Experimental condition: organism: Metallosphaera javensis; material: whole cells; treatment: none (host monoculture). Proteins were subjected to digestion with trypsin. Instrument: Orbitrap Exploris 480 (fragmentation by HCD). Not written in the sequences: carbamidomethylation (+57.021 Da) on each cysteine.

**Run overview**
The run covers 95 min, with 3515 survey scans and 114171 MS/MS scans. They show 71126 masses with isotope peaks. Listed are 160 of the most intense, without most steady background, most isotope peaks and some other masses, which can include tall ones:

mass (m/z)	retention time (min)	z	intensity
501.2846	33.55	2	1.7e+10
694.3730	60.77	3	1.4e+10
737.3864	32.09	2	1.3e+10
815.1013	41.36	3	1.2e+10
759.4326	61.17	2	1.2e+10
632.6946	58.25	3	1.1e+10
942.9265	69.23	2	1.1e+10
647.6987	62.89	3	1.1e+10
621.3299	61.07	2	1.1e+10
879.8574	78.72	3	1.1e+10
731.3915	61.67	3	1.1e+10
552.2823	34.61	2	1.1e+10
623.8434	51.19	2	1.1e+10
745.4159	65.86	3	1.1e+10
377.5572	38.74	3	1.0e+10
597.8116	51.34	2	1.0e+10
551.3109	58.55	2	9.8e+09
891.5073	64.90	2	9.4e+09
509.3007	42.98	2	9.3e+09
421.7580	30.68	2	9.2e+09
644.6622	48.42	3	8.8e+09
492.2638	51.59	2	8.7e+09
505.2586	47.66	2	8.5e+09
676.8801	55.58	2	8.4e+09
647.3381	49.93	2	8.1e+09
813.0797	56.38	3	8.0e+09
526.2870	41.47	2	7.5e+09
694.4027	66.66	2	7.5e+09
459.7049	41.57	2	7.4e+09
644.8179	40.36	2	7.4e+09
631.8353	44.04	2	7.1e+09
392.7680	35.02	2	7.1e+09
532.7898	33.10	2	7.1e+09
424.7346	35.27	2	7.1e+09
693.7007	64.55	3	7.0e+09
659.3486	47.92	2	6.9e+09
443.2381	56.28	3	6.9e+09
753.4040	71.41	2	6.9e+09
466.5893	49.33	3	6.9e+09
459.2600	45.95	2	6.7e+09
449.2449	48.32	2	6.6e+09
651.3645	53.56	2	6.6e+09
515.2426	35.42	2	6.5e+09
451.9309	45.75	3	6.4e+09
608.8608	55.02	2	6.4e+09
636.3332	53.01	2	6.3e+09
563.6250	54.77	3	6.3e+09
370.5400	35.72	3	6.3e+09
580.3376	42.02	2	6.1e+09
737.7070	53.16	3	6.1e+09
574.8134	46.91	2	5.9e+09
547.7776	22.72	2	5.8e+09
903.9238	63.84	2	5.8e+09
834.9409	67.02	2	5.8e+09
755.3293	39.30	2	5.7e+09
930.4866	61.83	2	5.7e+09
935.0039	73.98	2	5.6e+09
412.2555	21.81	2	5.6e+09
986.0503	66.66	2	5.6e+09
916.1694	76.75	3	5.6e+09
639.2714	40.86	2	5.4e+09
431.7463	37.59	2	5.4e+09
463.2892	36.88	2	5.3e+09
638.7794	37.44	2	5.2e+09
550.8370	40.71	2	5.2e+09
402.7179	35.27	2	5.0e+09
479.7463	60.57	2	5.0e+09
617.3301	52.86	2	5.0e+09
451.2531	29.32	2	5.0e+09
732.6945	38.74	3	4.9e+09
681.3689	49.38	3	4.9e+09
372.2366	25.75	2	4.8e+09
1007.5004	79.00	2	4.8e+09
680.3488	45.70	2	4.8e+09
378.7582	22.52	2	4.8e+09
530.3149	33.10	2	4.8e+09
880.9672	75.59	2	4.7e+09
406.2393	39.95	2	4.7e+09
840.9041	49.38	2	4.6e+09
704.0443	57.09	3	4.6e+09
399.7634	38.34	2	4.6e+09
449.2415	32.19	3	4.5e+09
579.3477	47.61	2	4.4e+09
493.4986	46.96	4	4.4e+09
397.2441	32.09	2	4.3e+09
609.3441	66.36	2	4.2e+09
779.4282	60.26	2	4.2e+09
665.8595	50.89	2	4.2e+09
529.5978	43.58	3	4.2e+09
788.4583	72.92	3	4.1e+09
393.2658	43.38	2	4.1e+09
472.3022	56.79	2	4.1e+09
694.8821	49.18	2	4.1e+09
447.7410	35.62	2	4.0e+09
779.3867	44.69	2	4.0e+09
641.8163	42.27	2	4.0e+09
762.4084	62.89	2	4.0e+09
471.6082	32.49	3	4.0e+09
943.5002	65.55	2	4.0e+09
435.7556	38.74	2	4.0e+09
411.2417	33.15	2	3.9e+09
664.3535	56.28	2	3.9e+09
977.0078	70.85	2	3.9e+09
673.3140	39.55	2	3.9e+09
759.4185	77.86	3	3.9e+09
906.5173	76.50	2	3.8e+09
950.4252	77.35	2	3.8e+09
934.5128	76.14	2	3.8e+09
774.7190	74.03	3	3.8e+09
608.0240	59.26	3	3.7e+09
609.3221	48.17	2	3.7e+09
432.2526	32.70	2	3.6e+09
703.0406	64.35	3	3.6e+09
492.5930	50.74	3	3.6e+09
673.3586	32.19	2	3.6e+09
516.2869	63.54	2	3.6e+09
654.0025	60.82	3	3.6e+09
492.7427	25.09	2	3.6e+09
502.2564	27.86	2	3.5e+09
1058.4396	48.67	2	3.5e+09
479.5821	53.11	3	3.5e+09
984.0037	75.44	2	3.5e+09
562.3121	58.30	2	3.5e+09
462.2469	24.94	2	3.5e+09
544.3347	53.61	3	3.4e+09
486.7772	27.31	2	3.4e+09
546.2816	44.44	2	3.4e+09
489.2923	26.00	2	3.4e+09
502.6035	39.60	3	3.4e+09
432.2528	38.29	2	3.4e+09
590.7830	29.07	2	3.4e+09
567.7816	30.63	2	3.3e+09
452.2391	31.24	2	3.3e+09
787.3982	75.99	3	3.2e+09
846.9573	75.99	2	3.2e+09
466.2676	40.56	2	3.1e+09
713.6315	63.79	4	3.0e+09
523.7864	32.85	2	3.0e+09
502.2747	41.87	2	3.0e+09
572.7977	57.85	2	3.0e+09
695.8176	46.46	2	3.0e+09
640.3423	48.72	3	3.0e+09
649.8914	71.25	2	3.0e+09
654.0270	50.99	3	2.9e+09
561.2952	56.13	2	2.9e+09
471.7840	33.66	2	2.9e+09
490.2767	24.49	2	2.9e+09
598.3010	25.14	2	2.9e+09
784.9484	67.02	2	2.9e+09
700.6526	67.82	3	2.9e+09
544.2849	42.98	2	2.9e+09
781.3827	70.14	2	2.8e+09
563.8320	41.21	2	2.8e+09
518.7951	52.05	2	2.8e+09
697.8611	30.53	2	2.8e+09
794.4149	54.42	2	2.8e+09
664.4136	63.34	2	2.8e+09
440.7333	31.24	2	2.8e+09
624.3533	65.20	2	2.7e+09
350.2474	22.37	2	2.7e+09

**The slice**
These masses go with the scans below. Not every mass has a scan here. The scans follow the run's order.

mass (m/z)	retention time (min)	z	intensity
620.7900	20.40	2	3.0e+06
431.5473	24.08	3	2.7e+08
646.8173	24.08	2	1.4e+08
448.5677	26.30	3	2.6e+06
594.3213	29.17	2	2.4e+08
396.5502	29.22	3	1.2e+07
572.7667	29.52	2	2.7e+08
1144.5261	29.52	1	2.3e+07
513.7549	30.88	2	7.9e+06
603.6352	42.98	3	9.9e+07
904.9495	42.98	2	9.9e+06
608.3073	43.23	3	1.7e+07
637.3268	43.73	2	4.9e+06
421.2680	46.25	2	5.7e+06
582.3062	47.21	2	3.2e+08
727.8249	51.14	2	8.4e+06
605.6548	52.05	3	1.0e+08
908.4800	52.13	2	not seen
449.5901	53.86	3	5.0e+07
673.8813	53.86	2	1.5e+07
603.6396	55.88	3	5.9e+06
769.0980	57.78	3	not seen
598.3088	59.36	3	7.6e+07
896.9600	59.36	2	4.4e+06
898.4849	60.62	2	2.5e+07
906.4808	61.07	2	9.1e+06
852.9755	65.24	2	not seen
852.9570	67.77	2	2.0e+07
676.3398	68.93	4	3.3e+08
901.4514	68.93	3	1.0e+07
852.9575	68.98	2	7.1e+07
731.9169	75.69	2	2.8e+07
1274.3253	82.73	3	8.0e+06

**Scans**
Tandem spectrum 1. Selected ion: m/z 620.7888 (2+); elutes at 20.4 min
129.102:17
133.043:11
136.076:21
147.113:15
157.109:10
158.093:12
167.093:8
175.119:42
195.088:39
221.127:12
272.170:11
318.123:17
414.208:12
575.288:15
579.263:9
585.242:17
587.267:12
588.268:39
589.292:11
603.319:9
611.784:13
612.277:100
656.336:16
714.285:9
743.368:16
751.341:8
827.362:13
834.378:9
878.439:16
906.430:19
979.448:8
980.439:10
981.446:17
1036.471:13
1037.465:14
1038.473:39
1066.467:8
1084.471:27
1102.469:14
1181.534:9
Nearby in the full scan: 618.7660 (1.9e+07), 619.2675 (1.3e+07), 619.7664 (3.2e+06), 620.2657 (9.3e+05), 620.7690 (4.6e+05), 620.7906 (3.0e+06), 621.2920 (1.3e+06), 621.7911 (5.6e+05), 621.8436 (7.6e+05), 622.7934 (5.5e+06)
Putative peptide: RGAEIESYCR
P(correct): 99%
Assigned peaks:
612.277 → precursor-NH3^2+
175.119 → y(1)
1084.471 → y(9)
136.076 → imm(Y)
906.430 → b(8)
318.123 → y(2)-NH3
585.242 → y(4)
656.336 → b(6)
878.439 → a(8)
743.368 → b(7)
611.784 → precursor-H2O^2+
827.362 → y(6)
414.208 → b(4)
158.093 → y(1)-NH3
133.043 → imm(C(cam))
157.109 → y(1)-H2O
714.285 → y(5)
1066.467 → b(9)

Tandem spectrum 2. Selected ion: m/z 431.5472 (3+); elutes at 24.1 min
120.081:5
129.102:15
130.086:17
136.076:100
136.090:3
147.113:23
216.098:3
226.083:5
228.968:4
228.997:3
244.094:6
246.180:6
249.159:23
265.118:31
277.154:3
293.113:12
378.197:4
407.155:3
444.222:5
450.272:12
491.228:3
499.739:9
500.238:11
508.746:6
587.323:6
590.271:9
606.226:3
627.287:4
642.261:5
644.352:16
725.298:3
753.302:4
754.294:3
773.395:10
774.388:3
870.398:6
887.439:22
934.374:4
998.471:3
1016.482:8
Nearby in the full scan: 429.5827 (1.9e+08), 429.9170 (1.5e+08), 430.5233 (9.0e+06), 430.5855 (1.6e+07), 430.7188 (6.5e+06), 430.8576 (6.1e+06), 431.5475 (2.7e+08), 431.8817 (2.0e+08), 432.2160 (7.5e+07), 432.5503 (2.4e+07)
Putative peptide: IYENEGHGFVK
P(correct): 99%
Assigned peaks:
136.076 → imm(Y)
265.118 → int(YE-CO)
249.159 → a(2)
147.113 → y(1)
887.439 → y(8)
130.086 → y(1)-NH3
644.352 → y(6)
129.102 → y(1)-H2O
450.272 → y(4)
293.113 → int(YE)
500.238 → y(9)-H2O^2+ isotope
773.395 → y(7)
499.739 → y(9)-H2O^2+
590.271 → y(10)^2+
1016.482 → y(9)
246.180 → y(2)
244.094 → int(EN)
508.746 → y(9)^2+
444.222 → y(8)^2+
226.083 → int(EN-H2O)
120.081 → imm(F)
998.471 → y(9)-H2O
216.098 → int(EN-CO)
407.155 → int(YEN)
277.154 → b(2)

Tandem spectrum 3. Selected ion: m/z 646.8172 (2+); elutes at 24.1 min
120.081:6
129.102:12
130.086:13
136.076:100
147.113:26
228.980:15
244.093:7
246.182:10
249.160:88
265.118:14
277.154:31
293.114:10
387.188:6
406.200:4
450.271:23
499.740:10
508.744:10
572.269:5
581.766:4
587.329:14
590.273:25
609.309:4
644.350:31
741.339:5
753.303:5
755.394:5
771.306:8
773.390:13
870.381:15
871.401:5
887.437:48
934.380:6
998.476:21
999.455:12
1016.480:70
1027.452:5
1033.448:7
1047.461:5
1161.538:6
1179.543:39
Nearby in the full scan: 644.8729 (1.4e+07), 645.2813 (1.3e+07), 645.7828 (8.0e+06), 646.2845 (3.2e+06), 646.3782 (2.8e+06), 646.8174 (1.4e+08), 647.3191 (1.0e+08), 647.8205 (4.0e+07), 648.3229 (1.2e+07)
Same neutral mass as scan 2, in a different charge state and at about the same time. Shared peaks include that scan's y(2), y(4), y(6), y(7), y(8), y(9), y(9)^2+ and y(10)^2+.
Putative peptide: IYENEGHGFVK
P(correct): 99%
Assigned peaks:
136.076 → imm(Y)
249.160 → a(2)
1016.480 → y(9)
887.437 → y(8)
1179.543 → y(10)
644.350 → y(6)
277.154 → b(2)
147.113 → y(1)
590.273 → y(10)^2+
450.271 → y(4)
998.476 → y(9)-H2O
265.118 → int(YE-CO)
587.329 → y(5)
130.086 → y(1)-NH3
773.390 → y(7)
129.102 → y(1)-H2O
999.455 → y(9)-NH3
293.114 → int(YE)
246.182 → y(2)
499.740 → y(9)-H2O^2+
508.744 → y(9)^2+
244.093 → int(EN)
120.081 → imm(F)
1161.538 → y(10)-H2O
1047.461 → b(9)
406.200 → b(3)
581.766 → y(10)-NH3^2+

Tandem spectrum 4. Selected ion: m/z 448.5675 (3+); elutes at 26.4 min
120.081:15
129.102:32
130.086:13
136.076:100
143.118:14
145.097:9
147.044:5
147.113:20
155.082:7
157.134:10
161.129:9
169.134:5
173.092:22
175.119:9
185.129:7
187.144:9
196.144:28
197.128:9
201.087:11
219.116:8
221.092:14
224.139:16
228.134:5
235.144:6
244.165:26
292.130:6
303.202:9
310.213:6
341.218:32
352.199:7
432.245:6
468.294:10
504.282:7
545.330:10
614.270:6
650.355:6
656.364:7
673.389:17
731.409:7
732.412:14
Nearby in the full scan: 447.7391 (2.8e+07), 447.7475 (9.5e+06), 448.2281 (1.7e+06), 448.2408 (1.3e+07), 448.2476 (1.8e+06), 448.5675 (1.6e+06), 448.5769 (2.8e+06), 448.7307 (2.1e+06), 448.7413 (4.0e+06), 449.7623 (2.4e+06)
Putative peptide: unassigned

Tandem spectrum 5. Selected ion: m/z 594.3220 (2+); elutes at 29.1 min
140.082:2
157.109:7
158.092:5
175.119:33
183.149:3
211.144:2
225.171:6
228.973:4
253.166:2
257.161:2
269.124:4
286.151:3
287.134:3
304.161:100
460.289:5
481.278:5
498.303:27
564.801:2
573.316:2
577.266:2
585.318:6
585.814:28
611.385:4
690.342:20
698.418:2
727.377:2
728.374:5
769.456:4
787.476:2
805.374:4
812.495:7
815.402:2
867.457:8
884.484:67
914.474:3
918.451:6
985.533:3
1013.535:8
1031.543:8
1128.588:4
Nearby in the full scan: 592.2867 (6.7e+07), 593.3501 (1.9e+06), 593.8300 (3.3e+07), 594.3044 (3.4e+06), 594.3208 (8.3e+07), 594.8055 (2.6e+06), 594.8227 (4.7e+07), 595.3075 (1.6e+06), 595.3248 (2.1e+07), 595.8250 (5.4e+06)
Putative peptide: RIIDISADER
P(correct): 99%
Assigned peaks:
304.161 → y(2)
884.484 → b(8)
175.119 → y(1)
585.814 → precursor-NH3^2+
498.303 → b(4)
690.342 → y(6)
1031.543 → y(9)
867.457 → b(8)-NH3
1013.535 → b(9)
157.109 → y(1)-H2O
918.451 → y(8)
585.318 → precursor-H2O^2+
158.092 → y(1)-NH3
481.278 → b(4)-NH3
805.374 → y(7)
769.456 → b(7)
611.385 → b(5)
287.134 → y(2)-NH3
985.533 → a(9)
286.151 → y(2)-H2O
698.418 → b(6)
253.166 → b(2)-NH3

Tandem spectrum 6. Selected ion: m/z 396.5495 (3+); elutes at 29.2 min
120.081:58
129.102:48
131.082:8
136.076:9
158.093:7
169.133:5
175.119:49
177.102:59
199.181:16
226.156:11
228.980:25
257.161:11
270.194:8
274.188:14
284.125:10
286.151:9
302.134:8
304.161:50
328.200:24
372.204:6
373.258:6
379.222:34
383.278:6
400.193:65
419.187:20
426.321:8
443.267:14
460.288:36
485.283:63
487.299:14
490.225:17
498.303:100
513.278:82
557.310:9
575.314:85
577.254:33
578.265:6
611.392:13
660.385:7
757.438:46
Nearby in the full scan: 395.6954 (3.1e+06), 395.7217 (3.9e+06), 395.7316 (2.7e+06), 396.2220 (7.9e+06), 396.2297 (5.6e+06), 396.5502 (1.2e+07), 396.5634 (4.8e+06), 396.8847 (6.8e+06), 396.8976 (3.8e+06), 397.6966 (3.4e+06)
The same neutral mass as scan 5, at another charge and at about the same time. Recurring here: that scan's b(4), b(5), y(1) and y(2).
Putative peptide: RIIDISADER
P(correct): 99%
Assigned peaks:
498.303 → b(4)
304.161 → y(2)
175.119 → y(1)
577.254 → y(5)
419.187 → y(3)
490.225 → y(4)
611.392 → b(5)
286.151 → y(2)-H2O
270.194 → b(2)
158.093 → y(1)-NH3
383.278 → b(3)

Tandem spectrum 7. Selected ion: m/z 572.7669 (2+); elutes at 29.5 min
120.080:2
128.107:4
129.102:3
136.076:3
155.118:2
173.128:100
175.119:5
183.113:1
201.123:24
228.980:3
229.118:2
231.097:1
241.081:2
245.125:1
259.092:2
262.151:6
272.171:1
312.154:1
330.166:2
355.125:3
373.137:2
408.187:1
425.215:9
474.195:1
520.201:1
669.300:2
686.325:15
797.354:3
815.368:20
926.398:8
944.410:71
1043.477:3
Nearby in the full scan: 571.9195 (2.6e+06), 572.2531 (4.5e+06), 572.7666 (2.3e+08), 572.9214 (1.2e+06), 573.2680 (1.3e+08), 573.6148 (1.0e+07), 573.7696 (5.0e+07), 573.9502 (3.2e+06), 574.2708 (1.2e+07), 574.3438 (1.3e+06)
Putative peptide: TVEENFYSR
P(correct): 99%
Assigned peaks:
173.128 → a(2)
944.410 → y(7)
201.123 → b(2)
815.368 → y(6)
686.325 → y(5)
425.215 → y(3)
926.398 → y(7)-H2O
262.151 → y(2)
175.119 → y(1)
355.125 → int(EEN-H2O)
136.076 → imm(Y)
797.354 → y(6)-H2O
1043.477 → y(8)
241.081 → int(EE-H2O)
120.080 → imm(F)
229.118 → int(VE)
259.092 → int(EE)
373.137 → int(EEN)
330.166 → b(3)
669.300 → y(5)-NH3
231.097 → int(EE-CO)
183.113 → b(2)-H2O
408.187 → y(6)^2+
245.125 → y(2)-NH3
520.201 → int(EENF)
312.154 → b(3)-H2O

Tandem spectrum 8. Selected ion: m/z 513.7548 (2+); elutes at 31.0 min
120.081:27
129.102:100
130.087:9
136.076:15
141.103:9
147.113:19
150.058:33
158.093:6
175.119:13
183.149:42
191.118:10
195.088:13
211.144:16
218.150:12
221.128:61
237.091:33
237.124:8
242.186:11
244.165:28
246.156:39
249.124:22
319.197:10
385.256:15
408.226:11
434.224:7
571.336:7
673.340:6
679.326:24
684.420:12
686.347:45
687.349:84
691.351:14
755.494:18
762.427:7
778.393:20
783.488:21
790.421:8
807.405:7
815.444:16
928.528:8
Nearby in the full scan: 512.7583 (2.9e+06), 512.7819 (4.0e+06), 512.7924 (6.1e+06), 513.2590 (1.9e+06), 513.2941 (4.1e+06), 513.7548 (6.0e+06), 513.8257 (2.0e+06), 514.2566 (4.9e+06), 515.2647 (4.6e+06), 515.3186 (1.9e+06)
Putative peptide: GHPIGATGVSM
P(correct): 80%
Assigned peaks:
237.091 → y(2)
150.058 → y(1)
691.351 → b(8)
195.088 → b(2)
790.421 → b(9)
762.427 → a(9)
673.340 → b(8)-H2O

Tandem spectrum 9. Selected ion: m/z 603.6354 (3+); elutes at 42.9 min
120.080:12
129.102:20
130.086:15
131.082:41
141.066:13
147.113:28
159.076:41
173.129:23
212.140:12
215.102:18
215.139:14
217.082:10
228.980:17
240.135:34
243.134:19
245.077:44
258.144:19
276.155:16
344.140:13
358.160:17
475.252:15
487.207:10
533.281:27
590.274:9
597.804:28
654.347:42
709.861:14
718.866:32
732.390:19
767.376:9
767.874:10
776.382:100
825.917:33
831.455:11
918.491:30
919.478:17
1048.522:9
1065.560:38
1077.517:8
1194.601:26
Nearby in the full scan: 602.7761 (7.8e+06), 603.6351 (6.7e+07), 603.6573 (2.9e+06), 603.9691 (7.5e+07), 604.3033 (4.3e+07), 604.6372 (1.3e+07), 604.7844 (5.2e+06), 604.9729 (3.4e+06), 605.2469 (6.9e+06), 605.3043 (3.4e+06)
Putative peptide: GTVDELEFSVK[+14.0157]DAQEK
P(correct): 85%
Assigned peaks:
776.382 → y(13)^2+
245.077 → int(DE)
654.347 → y(11)^2+
131.082 → a(2)
159.076 → b(2)
1065.560 → y(9)
240.135 → b(3)-H2O
825.917 → y(14)^2+
718.866 → y(12)^2+
918.491 → y(8)
147.113 → y(1)
597.804 → y(10)^2+
533.281 → y(9)^2+
1194.601 → y(10)
129.102 → y(1)-H2O
243.134 → int(EL)
732.390 → y(6)
258.144 → b(3)
215.102 → int(VD)
358.160 → int(DEL)
276.155 → y(2)
475.252 → y(4)
130.086 → y(1)-NH3
709.861 → y(12)-H2O^2+
215.139 → int(EL-CO)
141.066 → b(2)-H2O
120.080 → imm(F)
831.455 → y(7)
217.082 → int(DE-CO)
487.207 → int(DELE)
767.874 → y(13)-NH3^2+
767.376 → b(14)^2+
590.274 → y(5)
1077.517 → b(10)

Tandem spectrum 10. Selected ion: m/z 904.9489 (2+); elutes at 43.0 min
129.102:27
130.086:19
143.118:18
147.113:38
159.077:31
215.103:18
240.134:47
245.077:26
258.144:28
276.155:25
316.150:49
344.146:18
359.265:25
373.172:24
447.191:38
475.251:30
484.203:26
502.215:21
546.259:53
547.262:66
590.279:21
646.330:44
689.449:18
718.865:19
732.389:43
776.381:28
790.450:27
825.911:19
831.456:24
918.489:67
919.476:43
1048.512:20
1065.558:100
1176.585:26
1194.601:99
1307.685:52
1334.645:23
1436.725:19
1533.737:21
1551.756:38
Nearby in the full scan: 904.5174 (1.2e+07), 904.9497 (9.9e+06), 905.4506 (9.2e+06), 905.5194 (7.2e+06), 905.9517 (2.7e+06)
Same neutral mass as scan 9, at another charge and at about the same time. Recurring here: that scan's y(6), y(7), y(8), y(9), y(10), y(12)^2+, y(13)^2+ and y(14)^2+.
Putative peptide: GTVDELEFSVK[+14.0157]DAQEK
P(correct): 90%
Assigned peaks:
1065.558 → y(9)
1194.601 → y(10)
918.489 → y(8)
1307.685 → y(11)
316.150 → int(TVD)
240.134 → b(3)-H2O
732.389 → y(6)
1551.756 → y(13)
147.113 → y(1)
159.077 → b(2)
475.251 → y(4)
776.381 → y(13)^2+
258.144 → b(3)
129.102 → y(1)-H2O
484.203 → b(5)-H2O
245.077 → int(DE)
1176.585 → y(10)-H2O
276.155 → y(2)
373.172 → b(4)
831.456 → y(7)
1334.645 → b(12)
1533.737 → b(14)
502.215 → b(5)
590.279 → y(5)
130.086 → y(1)-NH3
718.865 → y(12)^2+
825.911 → y(14)^2+
1436.725 → y(12)
344.146 → int(VDE)
215.103 → int(VD)

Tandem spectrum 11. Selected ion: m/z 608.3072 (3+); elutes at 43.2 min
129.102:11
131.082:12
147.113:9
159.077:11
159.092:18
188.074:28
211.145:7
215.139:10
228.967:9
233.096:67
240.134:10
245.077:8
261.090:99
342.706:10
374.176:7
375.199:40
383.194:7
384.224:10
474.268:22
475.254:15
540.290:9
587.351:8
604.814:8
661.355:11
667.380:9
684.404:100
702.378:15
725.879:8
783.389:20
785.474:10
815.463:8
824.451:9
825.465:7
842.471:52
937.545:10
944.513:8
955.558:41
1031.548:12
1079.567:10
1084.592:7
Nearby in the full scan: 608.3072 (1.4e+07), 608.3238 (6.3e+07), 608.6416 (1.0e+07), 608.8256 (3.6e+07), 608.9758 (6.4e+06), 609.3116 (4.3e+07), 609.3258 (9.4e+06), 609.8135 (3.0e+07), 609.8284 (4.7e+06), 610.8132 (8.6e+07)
Putative peptide: not identified

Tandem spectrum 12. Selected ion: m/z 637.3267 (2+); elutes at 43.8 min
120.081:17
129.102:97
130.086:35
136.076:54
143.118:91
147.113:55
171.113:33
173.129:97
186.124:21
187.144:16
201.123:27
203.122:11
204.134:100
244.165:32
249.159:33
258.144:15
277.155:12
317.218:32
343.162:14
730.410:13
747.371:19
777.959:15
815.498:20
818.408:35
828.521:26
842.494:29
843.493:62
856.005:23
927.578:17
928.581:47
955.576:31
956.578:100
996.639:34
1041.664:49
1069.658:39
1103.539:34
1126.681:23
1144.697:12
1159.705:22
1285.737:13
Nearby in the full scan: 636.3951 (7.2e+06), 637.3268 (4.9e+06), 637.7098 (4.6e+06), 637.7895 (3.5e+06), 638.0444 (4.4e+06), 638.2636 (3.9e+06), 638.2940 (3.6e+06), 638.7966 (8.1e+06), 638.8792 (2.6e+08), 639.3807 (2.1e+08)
Putative peptide: AVGDIASVEGMPK
P(correct): 99%
Assigned peaks:
129.102 → y(1)-H2O
143.118 → a(2)
147.113 → y(1)
818.408 → y(8)
130.086 → y(1)-NH3
1103.539 → y(11)
171.113 → b(2)
244.165 → y(2)
747.371 → y(7)
258.144 → int(ASV)
343.162 → b(4)

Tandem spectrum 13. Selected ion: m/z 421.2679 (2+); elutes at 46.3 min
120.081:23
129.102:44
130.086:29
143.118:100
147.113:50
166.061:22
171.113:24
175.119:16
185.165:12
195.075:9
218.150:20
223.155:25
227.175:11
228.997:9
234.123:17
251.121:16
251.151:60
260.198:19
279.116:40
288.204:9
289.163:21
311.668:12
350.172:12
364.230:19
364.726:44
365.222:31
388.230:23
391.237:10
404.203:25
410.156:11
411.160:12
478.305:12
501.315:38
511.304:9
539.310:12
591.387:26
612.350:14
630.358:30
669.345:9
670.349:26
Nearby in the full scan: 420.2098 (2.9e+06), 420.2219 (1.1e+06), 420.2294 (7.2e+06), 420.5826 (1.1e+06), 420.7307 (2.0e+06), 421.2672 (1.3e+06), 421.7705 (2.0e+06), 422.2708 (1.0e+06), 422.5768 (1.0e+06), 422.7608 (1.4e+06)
Putative peptide: LHLIFAK
P(correct): 99%
Assigned peaks:
251.151 → b(2)
147.113 → y(1)
364.726 → y(6)^2+
129.102 → y(1)-H2O
365.222 → y(3)
130.086 → y(1)-NH3
591.387 → y(5)
223.155 → a(2)
120.081 → imm(F)
218.150 → y(2)
364.230 → b(3)
478.305 → y(4)
511.304 → int(HLIF)

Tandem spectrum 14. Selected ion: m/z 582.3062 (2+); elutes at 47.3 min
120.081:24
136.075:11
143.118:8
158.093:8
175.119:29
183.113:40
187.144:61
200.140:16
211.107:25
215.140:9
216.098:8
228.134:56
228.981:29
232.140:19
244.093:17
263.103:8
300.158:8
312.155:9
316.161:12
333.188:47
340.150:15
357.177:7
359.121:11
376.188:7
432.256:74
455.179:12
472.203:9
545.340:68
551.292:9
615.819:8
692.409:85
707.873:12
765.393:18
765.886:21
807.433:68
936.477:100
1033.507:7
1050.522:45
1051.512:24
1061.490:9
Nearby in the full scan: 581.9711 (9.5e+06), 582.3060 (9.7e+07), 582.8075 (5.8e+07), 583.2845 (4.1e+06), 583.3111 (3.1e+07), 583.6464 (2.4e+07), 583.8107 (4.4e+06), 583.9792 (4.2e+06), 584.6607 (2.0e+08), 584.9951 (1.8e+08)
Putative peptide: LNEDFLVTGR
P(correct): 99%
Assigned peaks:
936.477 → y(8)
692.409 → y(6)
432.256 → y(4)
807.433 → y(7)
545.340 → y(5)
228.134 → b(2)
333.188 → y(3)
1050.522 → y(9)
175.119 → y(1)
211.107 → b(2)-NH3
120.081 → imm(F)
232.140 → y(2)
244.093 → int(NE)
200.140 → a(2)
340.150 → b(3)-NH3
455.179 → b(4)-NH3
316.161 → y(3)-NH3
359.121 → int(NED)
472.203 → b(4)
263.103 → int(DF)
216.098 → int(NE-CO)
158.093 → y(1)-NH3
376.188 → int(DFL)
357.177 → b(3)

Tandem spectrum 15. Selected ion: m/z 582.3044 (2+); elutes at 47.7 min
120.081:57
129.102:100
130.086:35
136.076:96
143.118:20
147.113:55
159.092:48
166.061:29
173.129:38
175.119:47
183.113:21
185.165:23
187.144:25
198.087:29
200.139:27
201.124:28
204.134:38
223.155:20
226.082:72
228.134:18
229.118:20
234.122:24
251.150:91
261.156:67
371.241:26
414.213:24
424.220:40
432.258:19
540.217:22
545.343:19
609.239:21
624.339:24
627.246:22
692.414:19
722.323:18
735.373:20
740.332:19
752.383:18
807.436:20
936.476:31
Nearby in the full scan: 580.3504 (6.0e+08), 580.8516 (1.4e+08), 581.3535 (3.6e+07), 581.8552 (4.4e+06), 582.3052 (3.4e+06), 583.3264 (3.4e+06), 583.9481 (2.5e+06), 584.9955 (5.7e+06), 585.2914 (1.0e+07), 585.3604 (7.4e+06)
Same precursor as scan 14 and at about the same time. Recurring here: scan 14's b(2), y(1), y(4), y(5), y(6), y(7) and y(8).
Putative peptide: LNEDFLVTGR
P(correct): 99%
Assigned peaks:
120.081 → imm(F)
175.119 → y(1)
936.476 → y(8)
200.139 → a(2)
807.436 → y(7)
432.258 → y(4)
692.414 → y(6)
545.343 → y(5)
228.134 → b(2)

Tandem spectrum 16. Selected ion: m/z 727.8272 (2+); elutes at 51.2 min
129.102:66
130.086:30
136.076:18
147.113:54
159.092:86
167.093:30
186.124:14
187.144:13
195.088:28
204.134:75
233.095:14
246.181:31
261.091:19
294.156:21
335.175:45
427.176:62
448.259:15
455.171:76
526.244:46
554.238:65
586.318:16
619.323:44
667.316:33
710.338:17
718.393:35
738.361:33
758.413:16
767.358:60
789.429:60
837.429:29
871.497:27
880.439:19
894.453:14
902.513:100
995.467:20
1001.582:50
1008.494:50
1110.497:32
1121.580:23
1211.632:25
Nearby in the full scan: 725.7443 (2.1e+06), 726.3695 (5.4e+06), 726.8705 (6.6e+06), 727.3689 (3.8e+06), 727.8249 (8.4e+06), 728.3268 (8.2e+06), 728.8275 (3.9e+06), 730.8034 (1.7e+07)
Putative peptide: ASWDDIGGYEDVK
P(correct): 99%
Assigned peaks:
159.092 → imm(W)
129.102 → y(1)-H2O
767.358 → y(7)
147.113 → y(1)
1110.497 → y(10)
246.181 → y(2)
130.086 → y(1)-NH3
995.467 → y(9)
880.439 → y(8)
136.076 → imm(Y)
710.338 → y(6)

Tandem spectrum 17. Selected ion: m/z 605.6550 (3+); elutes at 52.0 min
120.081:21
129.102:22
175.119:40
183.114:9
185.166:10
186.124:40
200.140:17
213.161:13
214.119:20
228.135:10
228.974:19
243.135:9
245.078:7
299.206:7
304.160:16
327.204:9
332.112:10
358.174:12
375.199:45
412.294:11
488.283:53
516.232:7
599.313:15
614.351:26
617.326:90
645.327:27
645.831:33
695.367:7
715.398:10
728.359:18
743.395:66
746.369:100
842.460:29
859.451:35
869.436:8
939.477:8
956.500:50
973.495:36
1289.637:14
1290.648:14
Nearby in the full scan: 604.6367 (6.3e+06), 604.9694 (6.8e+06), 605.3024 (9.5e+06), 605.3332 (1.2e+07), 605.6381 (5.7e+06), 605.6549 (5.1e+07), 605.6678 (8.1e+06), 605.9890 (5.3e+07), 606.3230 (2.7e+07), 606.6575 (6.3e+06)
Putative peptide: KVALSDEVNLEELAER
P(correct): 99%
Assigned peaks:
746.369 → y(6)
617.326 → y(5)
743.395 → b(7)
488.283 → y(4)
956.500 → b(9)
375.199 → y(3)
175.119 → y(1)
186.124 → int(VN-CO)
973.495 → y(8)
859.451 → y(7)
842.460 → b(8)
614.351 → b(6)
214.119 → int(VN)
728.359 → y(6)-H2O
200.140 → int(NL-CO)
304.160 → y(2)
599.313 → y(5)-H2O
358.174 → y(3)-NH3
412.294 → b(4)
715.398 → a(7)
332.112 → int(SDE)
228.135 → int(NL)
327.204 → int(VNL)
243.135 → int(LE)
939.477 → b(9)-NH3
245.078 → int(DE)
299.206 → b(3)

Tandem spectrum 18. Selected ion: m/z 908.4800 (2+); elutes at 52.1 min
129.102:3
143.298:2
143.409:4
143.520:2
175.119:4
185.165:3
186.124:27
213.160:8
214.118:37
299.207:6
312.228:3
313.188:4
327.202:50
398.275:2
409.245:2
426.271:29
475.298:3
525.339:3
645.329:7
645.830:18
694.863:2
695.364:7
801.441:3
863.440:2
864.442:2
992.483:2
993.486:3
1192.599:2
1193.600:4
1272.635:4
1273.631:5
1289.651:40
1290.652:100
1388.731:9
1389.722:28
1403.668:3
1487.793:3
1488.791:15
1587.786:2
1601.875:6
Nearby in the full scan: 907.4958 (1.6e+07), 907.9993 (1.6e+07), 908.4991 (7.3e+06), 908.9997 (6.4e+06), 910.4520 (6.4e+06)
Putative peptide: KVALSDEVNLEELAER isolated at M+1
P(correct): 55%
Assigned peaks:
299.207 → b(3)
175.119 → y(1)
1403.668 → y(12)
1587.786 → y(14)

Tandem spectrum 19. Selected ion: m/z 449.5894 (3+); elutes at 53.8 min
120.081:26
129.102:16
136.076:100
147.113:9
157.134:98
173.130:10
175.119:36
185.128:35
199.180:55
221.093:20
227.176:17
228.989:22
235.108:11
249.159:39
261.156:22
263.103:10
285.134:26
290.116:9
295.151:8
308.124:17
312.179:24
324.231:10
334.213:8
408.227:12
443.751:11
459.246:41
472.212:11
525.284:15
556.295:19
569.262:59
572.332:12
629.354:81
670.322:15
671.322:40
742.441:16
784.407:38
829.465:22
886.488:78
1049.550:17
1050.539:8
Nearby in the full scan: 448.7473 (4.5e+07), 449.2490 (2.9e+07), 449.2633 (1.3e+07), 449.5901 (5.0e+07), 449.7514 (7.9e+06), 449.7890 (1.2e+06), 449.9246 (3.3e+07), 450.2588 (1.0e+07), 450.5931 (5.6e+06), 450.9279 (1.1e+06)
Putative peptide: ALLYGSIGIFHR
P(correct): 99%
Assigned peaks:
136.076 → imm(Y)
157.134 → a(2)
629.354 → y(5)
886.488 → y(8)
199.180 → int(LL-CO)
459.246 → y(3)
175.119 → y(1)
185.128 → b(2)
120.081 → imm(F)
285.134 → int(FH)
312.179 → y(2)
829.465 → y(7)
221.093 → int(YG)
308.124 → int(YGS)
227.176 → int(LL)
1049.550 → y(9)
742.441 → y(6)
525.284 → y(9)^2+
572.332 → y(4)
443.751 → y(8)^2+
290.116 → int(YGS-H2O)
295.151 → y(2)-NH3

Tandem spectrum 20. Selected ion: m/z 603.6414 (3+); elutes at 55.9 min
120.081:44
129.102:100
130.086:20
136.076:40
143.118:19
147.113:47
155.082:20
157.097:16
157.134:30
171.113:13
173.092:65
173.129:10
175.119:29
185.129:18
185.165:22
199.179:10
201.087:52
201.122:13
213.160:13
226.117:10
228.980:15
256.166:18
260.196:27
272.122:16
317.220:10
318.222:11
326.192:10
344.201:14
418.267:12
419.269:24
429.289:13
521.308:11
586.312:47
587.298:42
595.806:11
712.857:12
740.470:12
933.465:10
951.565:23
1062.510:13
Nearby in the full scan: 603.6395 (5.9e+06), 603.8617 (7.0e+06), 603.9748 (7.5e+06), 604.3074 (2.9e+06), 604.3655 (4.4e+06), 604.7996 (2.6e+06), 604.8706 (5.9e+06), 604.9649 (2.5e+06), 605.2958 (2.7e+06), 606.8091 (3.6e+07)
Putative peptide: AEALSFKENW[+15.9949]DEILK
P(correct): 70%
Assigned peaks:
129.102 → y(1)-H2O
173.092 → a(2)
201.087 → b(2)
147.113 → y(1)
120.081 → imm(F)
587.298 → y(9)-NH3^2+
260.196 → y(2)
130.086 → y(1)-NH3
272.122 → b(3)
1062.510 → y(8)
712.857 → y(11)^2+
595.806 → y(9)^2+
933.465 → y(7)

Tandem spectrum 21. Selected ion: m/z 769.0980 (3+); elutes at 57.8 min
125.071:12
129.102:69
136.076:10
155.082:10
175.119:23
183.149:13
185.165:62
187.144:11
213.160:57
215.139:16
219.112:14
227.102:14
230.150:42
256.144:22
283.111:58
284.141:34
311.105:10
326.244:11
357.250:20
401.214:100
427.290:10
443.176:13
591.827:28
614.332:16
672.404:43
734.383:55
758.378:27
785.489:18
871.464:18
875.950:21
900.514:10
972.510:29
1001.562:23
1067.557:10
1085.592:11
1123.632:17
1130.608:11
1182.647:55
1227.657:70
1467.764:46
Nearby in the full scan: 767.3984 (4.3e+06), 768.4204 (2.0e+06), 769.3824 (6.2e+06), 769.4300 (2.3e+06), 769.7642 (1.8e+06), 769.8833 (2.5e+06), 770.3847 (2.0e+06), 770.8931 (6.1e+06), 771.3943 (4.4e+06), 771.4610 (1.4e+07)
Putative peptide: LVITKPWPGMPLTINKDPER
P(correct): 99%
Assigned peaks:
401.214 → y(3)
185.165 → a(2)
213.160 → b(2)
734.383 → y(13)^2+
1182.647 → y(10)
1467.764 → y(13)
230.150 → int(TK)
284.141 → int(PW)
972.510 → y(8)
591.827 → y(10)^2+
758.378 → y(6)
175.119 → y(1)
1001.562 → b(18)^2+
256.144 → int(PW-CO)
875.950 → y(15)^2+
871.464 → y(7)
1123.632 → b(10)
215.139 → int(IT)
227.102 → int(PE)
187.144 → int(IT-CO)
326.244 → b(3)
1085.592 → y(9)
155.082 → int(PG)
427.290 → b(4)

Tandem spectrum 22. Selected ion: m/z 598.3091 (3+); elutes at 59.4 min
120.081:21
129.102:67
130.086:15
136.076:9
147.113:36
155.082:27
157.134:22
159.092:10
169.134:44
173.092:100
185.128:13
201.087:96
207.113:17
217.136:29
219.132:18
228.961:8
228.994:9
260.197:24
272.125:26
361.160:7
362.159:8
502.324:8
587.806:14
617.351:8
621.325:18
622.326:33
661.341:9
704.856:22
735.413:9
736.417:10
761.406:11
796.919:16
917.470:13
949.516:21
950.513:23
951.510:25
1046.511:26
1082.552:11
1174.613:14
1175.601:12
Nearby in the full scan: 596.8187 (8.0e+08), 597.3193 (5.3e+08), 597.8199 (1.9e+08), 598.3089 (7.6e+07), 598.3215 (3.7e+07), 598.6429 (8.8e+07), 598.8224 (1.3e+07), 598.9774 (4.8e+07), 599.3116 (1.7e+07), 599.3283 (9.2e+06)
Putative peptide: AEALSFKENWDEILK
P(correct): 99%
Assigned peaks:
173.092 → a(2)
201.087 → b(2)
129.102 → y(1)-H2O
147.113 → y(1)
272.125 → b(3)
1046.511 → y(8)
260.197 → y(2)
704.856 → y(11)^2+
157.134 → int(AL-CO)
120.081 → imm(F)
796.919 → y(13)^2+
130.086 → y(1)-NH3
1174.613 → y(9)
587.806 → y(9)^2+
917.470 → y(7)
185.128 → int(AL)
761.406 → y(12)^2+
159.092 → imm(W)
661.341 → y(10)^2+
617.351 → y(5)
502.324 → y(4)

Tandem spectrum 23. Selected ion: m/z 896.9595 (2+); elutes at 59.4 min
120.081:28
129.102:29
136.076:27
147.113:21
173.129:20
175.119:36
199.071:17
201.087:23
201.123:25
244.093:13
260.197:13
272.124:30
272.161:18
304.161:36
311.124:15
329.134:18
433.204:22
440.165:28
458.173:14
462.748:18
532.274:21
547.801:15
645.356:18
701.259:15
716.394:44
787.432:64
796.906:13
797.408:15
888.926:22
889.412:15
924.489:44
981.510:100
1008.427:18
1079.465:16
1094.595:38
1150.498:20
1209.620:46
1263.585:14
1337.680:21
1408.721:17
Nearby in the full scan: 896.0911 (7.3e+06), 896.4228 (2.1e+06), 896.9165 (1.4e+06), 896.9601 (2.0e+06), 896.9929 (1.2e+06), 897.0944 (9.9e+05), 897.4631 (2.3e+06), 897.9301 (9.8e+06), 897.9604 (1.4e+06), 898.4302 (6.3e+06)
Same neutral mass as scan 22, at another charge and at about the same time. Shared peaks include scan 22's b(2), b(3), y(1) and y(2).
Putative peptide: AEALSFKENWDEILK
P(correct): 90%
Assigned peaks:
272.124 → b(3)
129.102 → y(1)-H2O
120.081 → imm(F)
201.087 → b(2)
147.113 → y(1)
1408.721 → y(11)
260.197 → y(2)

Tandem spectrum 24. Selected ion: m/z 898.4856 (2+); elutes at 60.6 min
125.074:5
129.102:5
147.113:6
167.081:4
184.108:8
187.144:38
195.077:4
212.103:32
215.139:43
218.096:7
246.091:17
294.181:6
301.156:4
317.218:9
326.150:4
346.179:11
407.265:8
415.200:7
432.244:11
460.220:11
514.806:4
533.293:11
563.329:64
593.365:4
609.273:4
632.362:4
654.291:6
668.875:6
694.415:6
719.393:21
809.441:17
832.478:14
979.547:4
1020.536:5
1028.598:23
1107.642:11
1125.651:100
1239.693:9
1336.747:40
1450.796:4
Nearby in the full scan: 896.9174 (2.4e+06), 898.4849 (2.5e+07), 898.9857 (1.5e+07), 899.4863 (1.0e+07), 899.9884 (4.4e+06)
Putative peptide: TLMNPNPPIISVSDGLK
P(correct): 99%
Assigned peaks:
1125.651 → y(11)
563.329 → y(11)^2+
215.139 → b(2)
1336.747 → y(13)
187.144 → a(2)
212.103 → int(NP)
1028.598 → y(10)
246.091 → int(MN)
460.220 → b(4)
432.244 → y(4)
1107.642 → y(11)-H2O
346.179 → b(3)
1239.693 → y(12)
317.218 → y(3)
184.108 → int(NP-CO)
218.096 → int(MN-CO)
147.113 → y(1)
668.875 → y(13)^2+
654.291 → b(6)-NH3
129.102 → y(1)-H2O
1450.796 → y(14)
514.806 → y(10)^2+

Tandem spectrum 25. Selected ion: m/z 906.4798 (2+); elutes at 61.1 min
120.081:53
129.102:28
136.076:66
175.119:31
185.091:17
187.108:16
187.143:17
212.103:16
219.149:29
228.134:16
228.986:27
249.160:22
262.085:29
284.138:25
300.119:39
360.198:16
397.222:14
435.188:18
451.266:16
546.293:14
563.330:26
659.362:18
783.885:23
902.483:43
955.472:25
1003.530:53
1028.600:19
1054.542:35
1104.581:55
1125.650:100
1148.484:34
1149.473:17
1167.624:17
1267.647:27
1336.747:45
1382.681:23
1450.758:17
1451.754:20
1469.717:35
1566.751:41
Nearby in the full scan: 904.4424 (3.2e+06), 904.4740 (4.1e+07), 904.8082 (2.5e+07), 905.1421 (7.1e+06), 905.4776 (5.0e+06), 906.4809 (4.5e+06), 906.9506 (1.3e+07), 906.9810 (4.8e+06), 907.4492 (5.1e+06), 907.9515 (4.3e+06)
Relative to scan 24, the neutral mass is about 15.99 Da heavier. Shared peaks include that scan's y(10), y(11), y(11)^2+ and y(13).
Putative peptide: TLM[+15.9949]NPNPPIISVSDGLK
P(correct): 60%
Assigned peaks:
1125.650 → y(11)
1336.747 → y(13)
129.102 → y(1)-H2O
563.330 → y(11)^2+
1028.600 → y(10)
187.143 → a(2)
Probable co-eluting peptide: VSSSPWIVSSATLDYAK, 2+, precursor 905.96. Ions: b(2) 187.108, y(9) 955.472, y(10) 1054.542, y(11) 1167.624, y(13) 1450.758

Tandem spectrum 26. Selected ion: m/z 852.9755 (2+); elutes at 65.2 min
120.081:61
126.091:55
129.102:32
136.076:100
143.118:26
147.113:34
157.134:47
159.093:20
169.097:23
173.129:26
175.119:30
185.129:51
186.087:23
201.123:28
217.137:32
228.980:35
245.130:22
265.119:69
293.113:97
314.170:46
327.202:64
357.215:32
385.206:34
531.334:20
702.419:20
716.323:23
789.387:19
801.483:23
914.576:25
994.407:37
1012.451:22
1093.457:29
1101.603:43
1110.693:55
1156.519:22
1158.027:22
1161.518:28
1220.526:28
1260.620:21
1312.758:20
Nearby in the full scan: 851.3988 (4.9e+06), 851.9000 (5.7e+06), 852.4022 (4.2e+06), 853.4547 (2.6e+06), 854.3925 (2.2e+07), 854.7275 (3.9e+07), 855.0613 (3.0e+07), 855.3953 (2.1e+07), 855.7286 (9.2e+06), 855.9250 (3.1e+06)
Putative peptide: YEVSDPVIVLTGNGLK isolated at M+1
P(correct): 85%
Assigned peaks:
136.076 → imm(Y)
293.113 → b(2)
265.119 → a(2)
1110.693 → y(11)
147.113 → y(1)
129.102 → y(1)-H2O
914.576 → y(9)
801.483 → y(8)
702.419 → y(7)
1312.758 → y(13)

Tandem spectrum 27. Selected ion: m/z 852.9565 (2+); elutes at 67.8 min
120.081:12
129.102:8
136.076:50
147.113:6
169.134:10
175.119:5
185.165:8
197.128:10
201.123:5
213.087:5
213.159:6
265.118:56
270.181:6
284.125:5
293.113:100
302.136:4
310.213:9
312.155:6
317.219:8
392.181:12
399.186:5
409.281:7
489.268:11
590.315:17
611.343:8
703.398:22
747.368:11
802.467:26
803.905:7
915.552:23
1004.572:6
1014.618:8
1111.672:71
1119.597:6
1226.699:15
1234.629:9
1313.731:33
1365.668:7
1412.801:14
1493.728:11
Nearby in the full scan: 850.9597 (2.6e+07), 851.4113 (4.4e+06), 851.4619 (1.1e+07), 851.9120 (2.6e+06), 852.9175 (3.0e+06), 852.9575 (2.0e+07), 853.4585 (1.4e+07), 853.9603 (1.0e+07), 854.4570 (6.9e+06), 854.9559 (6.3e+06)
Putative peptide: YEVSDPVIVLTGN[+0.9840]GLK
P(correct): 95%
Assigned peaks:
293.113 → b(2)
1111.672 → y(11)
265.118 → a(2)
136.076 → imm(Y)
1313.731 → y(13)
802.467 → y(8)
915.552 → y(9)
703.398 → y(7)
590.315 → y(6)
1226.699 → y(12)
1412.801 → y(14)
392.181 → b(3)
489.268 → y(5)
197.128 → int(PV)
169.134 → int(PV-CO)
310.213 → int(PVI)
185.165 → int(VI-CO)
317.219 → y(3)
129.102 → y(1)-H2O
1014.618 → y(10)
409.281 → int(PVIV)
147.113 → y(1)
213.159 → int(VI)
312.155 → int(DPV)
213.087 → int(DP)
284.125 → int(VSD-H2O)
399.186 → int(VSDP)
302.136 → int(VSD)

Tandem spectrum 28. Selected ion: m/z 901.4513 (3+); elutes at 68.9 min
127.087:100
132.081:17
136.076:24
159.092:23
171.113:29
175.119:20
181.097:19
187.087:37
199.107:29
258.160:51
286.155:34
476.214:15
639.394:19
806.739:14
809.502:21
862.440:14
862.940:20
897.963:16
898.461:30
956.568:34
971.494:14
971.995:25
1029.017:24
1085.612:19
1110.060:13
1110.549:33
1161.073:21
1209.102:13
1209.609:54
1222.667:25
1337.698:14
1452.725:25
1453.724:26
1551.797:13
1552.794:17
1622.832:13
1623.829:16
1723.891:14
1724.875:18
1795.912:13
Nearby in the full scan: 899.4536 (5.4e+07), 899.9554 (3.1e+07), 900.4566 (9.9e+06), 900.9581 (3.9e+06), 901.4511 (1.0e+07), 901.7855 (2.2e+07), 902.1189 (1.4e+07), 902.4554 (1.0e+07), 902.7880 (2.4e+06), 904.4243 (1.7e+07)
Putative peptide: VWPTYNFATAVDDHEFGITHILR
P(correct): 99%
Assigned peaks:
258.160 → a(2)
956.568 → y(8)
286.155 → b(2)
898.461 → y(16)^2+ isotope
171.113 → int(AV)
199.107 → int(PT)
1453.724 → y(12) isotope
971.995 → y(17)^2+ isotope
1222.667 → y(10)
1452.725 → y(12)
136.076 → imm(Y)
159.092 → imm(W)
809.502 → y(7)
862.940 → y(15)^2+ isotope
175.119 → y(1)
1085.612 → y(9)
181.097 → int(PT-H2O)
639.394 → y(5)
1552.794 → y(13) isotope
897.963 → y(16)^2+
1623.829 → y(14) isotope
476.214 → int(PTYN)
1337.698 → y(11)
1723.891 → y(15)
862.440 → y(15)^2+
971.494 → y(17)^2+
1110.060 → y(19)^2+
1209.102 → y(21)^2+
1551.797 → y(13)
1622.832 → y(14)

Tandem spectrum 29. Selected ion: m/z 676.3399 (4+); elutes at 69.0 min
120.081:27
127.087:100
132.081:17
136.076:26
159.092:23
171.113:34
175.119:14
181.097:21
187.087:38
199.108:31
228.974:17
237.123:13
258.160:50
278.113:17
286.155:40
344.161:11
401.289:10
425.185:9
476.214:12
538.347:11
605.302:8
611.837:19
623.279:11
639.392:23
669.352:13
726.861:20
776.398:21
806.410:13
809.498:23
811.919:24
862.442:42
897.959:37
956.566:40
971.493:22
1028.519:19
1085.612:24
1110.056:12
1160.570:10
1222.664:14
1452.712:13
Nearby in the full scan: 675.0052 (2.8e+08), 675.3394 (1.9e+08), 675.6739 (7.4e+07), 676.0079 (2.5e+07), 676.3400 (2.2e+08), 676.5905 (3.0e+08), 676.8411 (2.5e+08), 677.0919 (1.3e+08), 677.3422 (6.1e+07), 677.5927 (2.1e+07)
Same neutral mass as scan 28, at another charge and at about the same time. The peaks in common include that scan's y(8), y(9), y(10), y(12), y(15)^2+, y(16)^2+, y(17)^2+ and y(19)^2+.
Putative peptide: VWPTYNFATAVDDHEFGITHILR
P(correct): 99%
Assigned peaks:
258.160 → a(2)
862.442 → y(15)^2+
286.155 → b(2)
956.566 → y(8)
897.959 → y(16)^2+
171.113 → int(AV)
199.108 → int(PT)
120.081 → imm(F)
136.076 → imm(Y)
811.919 → y(14)^2+
1085.612 → y(9)
809.498 → y(7)
639.392 → y(5)
159.092 → imm(W)
971.493 → y(17)^2+
776.398 → y(13)^2+
181.097 → int(PT-H2O)
726.861 → y(12)^2+
611.837 → y(10)^2+
1028.519 → y(18)^2+
278.113 → int(YN)
175.119 → y(1)
1222.664 → y(10)
669.352 → y(11)^2+
1452.712 → y(12)
806.410 → y(21)^3+
476.214 → int(PTYN)
1110.056 → y(19)^2+
538.347 → y(4)
623.279 → int(PTYNF)
401.289 → y(3)
1160.570 → y(20)^2+

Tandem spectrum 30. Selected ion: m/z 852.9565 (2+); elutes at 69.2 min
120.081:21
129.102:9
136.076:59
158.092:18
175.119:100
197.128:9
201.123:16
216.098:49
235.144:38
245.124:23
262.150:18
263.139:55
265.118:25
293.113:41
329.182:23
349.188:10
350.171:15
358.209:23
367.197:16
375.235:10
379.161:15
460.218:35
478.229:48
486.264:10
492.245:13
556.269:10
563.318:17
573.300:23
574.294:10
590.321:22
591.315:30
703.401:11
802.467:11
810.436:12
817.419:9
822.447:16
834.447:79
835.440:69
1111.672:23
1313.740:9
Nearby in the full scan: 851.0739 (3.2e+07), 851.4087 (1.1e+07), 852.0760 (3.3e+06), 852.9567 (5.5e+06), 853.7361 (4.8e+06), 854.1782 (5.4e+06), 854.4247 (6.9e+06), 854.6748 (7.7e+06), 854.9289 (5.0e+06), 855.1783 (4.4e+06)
Same precursor as scan 27. Recurring here: scan 27's b(2), y(6), y(7), y(8), y(11) and y(13).
Putative peptide: YEVSDPVIVLTGN[+0.9840]GLK
P(correct): 70%
Assigned peaks:
136.076 → imm(Y)
293.113 → b(2)
265.118 → a(2)
1111.672 → y(11)
590.321 → y(6)
802.467 → y(8)
703.401 → y(7)
129.102 → y(1)-H2O
1313.740 → y(13)

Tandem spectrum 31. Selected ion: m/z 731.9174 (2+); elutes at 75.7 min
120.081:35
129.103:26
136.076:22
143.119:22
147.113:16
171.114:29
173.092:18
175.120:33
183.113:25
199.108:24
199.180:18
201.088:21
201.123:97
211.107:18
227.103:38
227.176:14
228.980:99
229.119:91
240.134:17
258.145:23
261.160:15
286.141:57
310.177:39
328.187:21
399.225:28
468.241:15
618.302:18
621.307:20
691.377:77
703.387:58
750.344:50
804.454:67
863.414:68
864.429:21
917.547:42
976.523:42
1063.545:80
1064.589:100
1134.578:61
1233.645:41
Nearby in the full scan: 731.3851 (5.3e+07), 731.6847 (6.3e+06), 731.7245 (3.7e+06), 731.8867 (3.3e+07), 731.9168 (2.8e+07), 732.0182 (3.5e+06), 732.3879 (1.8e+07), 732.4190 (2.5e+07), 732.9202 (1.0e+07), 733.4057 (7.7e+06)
Putative peptide: GDIIFLLSTIQSR
P(correct): 98%
Assigned peaks:
691.377 → y(6)
804.454 → y(7)
286.141 → b(3)
917.547 → y(8)
120.081 → imm(F)
175.120 → y(1)
399.225 → b(4)
258.145 → a(3)
Probable co-eluting peptide: EVVASLLEEVMSR, 2+, precursor 731.39. Ions: b(2) 229.119, b(3) 328.187, y(5) 621.307, y(6) 750.344, y(8) 976.523, y(9) 1063.545

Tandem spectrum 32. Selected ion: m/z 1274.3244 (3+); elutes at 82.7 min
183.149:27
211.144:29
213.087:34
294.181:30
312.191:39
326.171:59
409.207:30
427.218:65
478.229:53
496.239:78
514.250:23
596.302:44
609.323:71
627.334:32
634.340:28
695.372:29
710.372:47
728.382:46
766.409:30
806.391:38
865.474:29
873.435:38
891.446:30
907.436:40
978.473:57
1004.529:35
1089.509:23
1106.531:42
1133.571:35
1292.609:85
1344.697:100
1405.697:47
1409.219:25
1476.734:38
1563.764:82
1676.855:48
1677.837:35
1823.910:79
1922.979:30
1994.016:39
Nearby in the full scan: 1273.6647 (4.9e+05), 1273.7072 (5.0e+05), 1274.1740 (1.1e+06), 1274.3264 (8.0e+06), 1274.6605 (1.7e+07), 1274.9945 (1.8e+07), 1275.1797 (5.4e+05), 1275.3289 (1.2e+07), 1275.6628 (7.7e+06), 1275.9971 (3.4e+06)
Putative peptide: no confident match

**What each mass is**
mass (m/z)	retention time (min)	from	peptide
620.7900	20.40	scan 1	RGAEIESYCR
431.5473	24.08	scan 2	IYENEGHGFVK
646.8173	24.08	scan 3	IYENEGHGFVK
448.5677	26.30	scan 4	unlabelled
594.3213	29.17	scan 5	RIIDISADER
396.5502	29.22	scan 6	RIIDISADER
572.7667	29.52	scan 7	TVEENFYSR
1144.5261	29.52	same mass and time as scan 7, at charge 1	TVEENFYSR
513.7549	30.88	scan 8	GHPIGATGVSM (uncertain)
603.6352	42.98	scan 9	GTVDELEFSVK[+14.0157]DAQEK
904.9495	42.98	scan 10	GTVDELEFSVK[+14.0157]DAQEK
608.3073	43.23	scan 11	unlabelled
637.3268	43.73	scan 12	AVGDIASVEGMPK
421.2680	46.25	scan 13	LHLIFAK
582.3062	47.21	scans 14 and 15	LNEDFLVTGR
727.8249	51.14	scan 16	ASWDDIGGYEDVK
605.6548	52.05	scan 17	KVALSDEVNLEELAER
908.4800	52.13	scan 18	KVALSDEVNLEELAER isolated at M+1 (uncertain)
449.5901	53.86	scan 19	ALLYGSIGIFHR
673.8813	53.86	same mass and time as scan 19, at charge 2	ALLYGSIGIFHR
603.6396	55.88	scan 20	AEALSFKENW[+15.9949]DEILK (uncertain)
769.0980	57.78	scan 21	LVITKPWPGMPLTINKDPER
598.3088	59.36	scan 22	AEALSFKENWDEILK
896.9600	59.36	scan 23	AEALSFKENWDEILK
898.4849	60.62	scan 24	TLMNPNPPIISVSDGLK
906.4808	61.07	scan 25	TLM[+15.9949]NPNPPIISVSDGLK (uncertain)
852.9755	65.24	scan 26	YEVSDPVIVLTGNGLK isolated at M+1
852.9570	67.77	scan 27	YEVSDPVIVLTGN[+0.9840]GLK
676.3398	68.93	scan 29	VWPTYNFATAVDDHEFGITHILR
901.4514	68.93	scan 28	VWPTYNFATAVDDHEFGITHILR
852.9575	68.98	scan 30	YEVSDPVIVLTGN[+0.9840]GLK (uncertain)
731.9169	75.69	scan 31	GDIIFLLSTIQSR
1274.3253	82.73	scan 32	unlabelled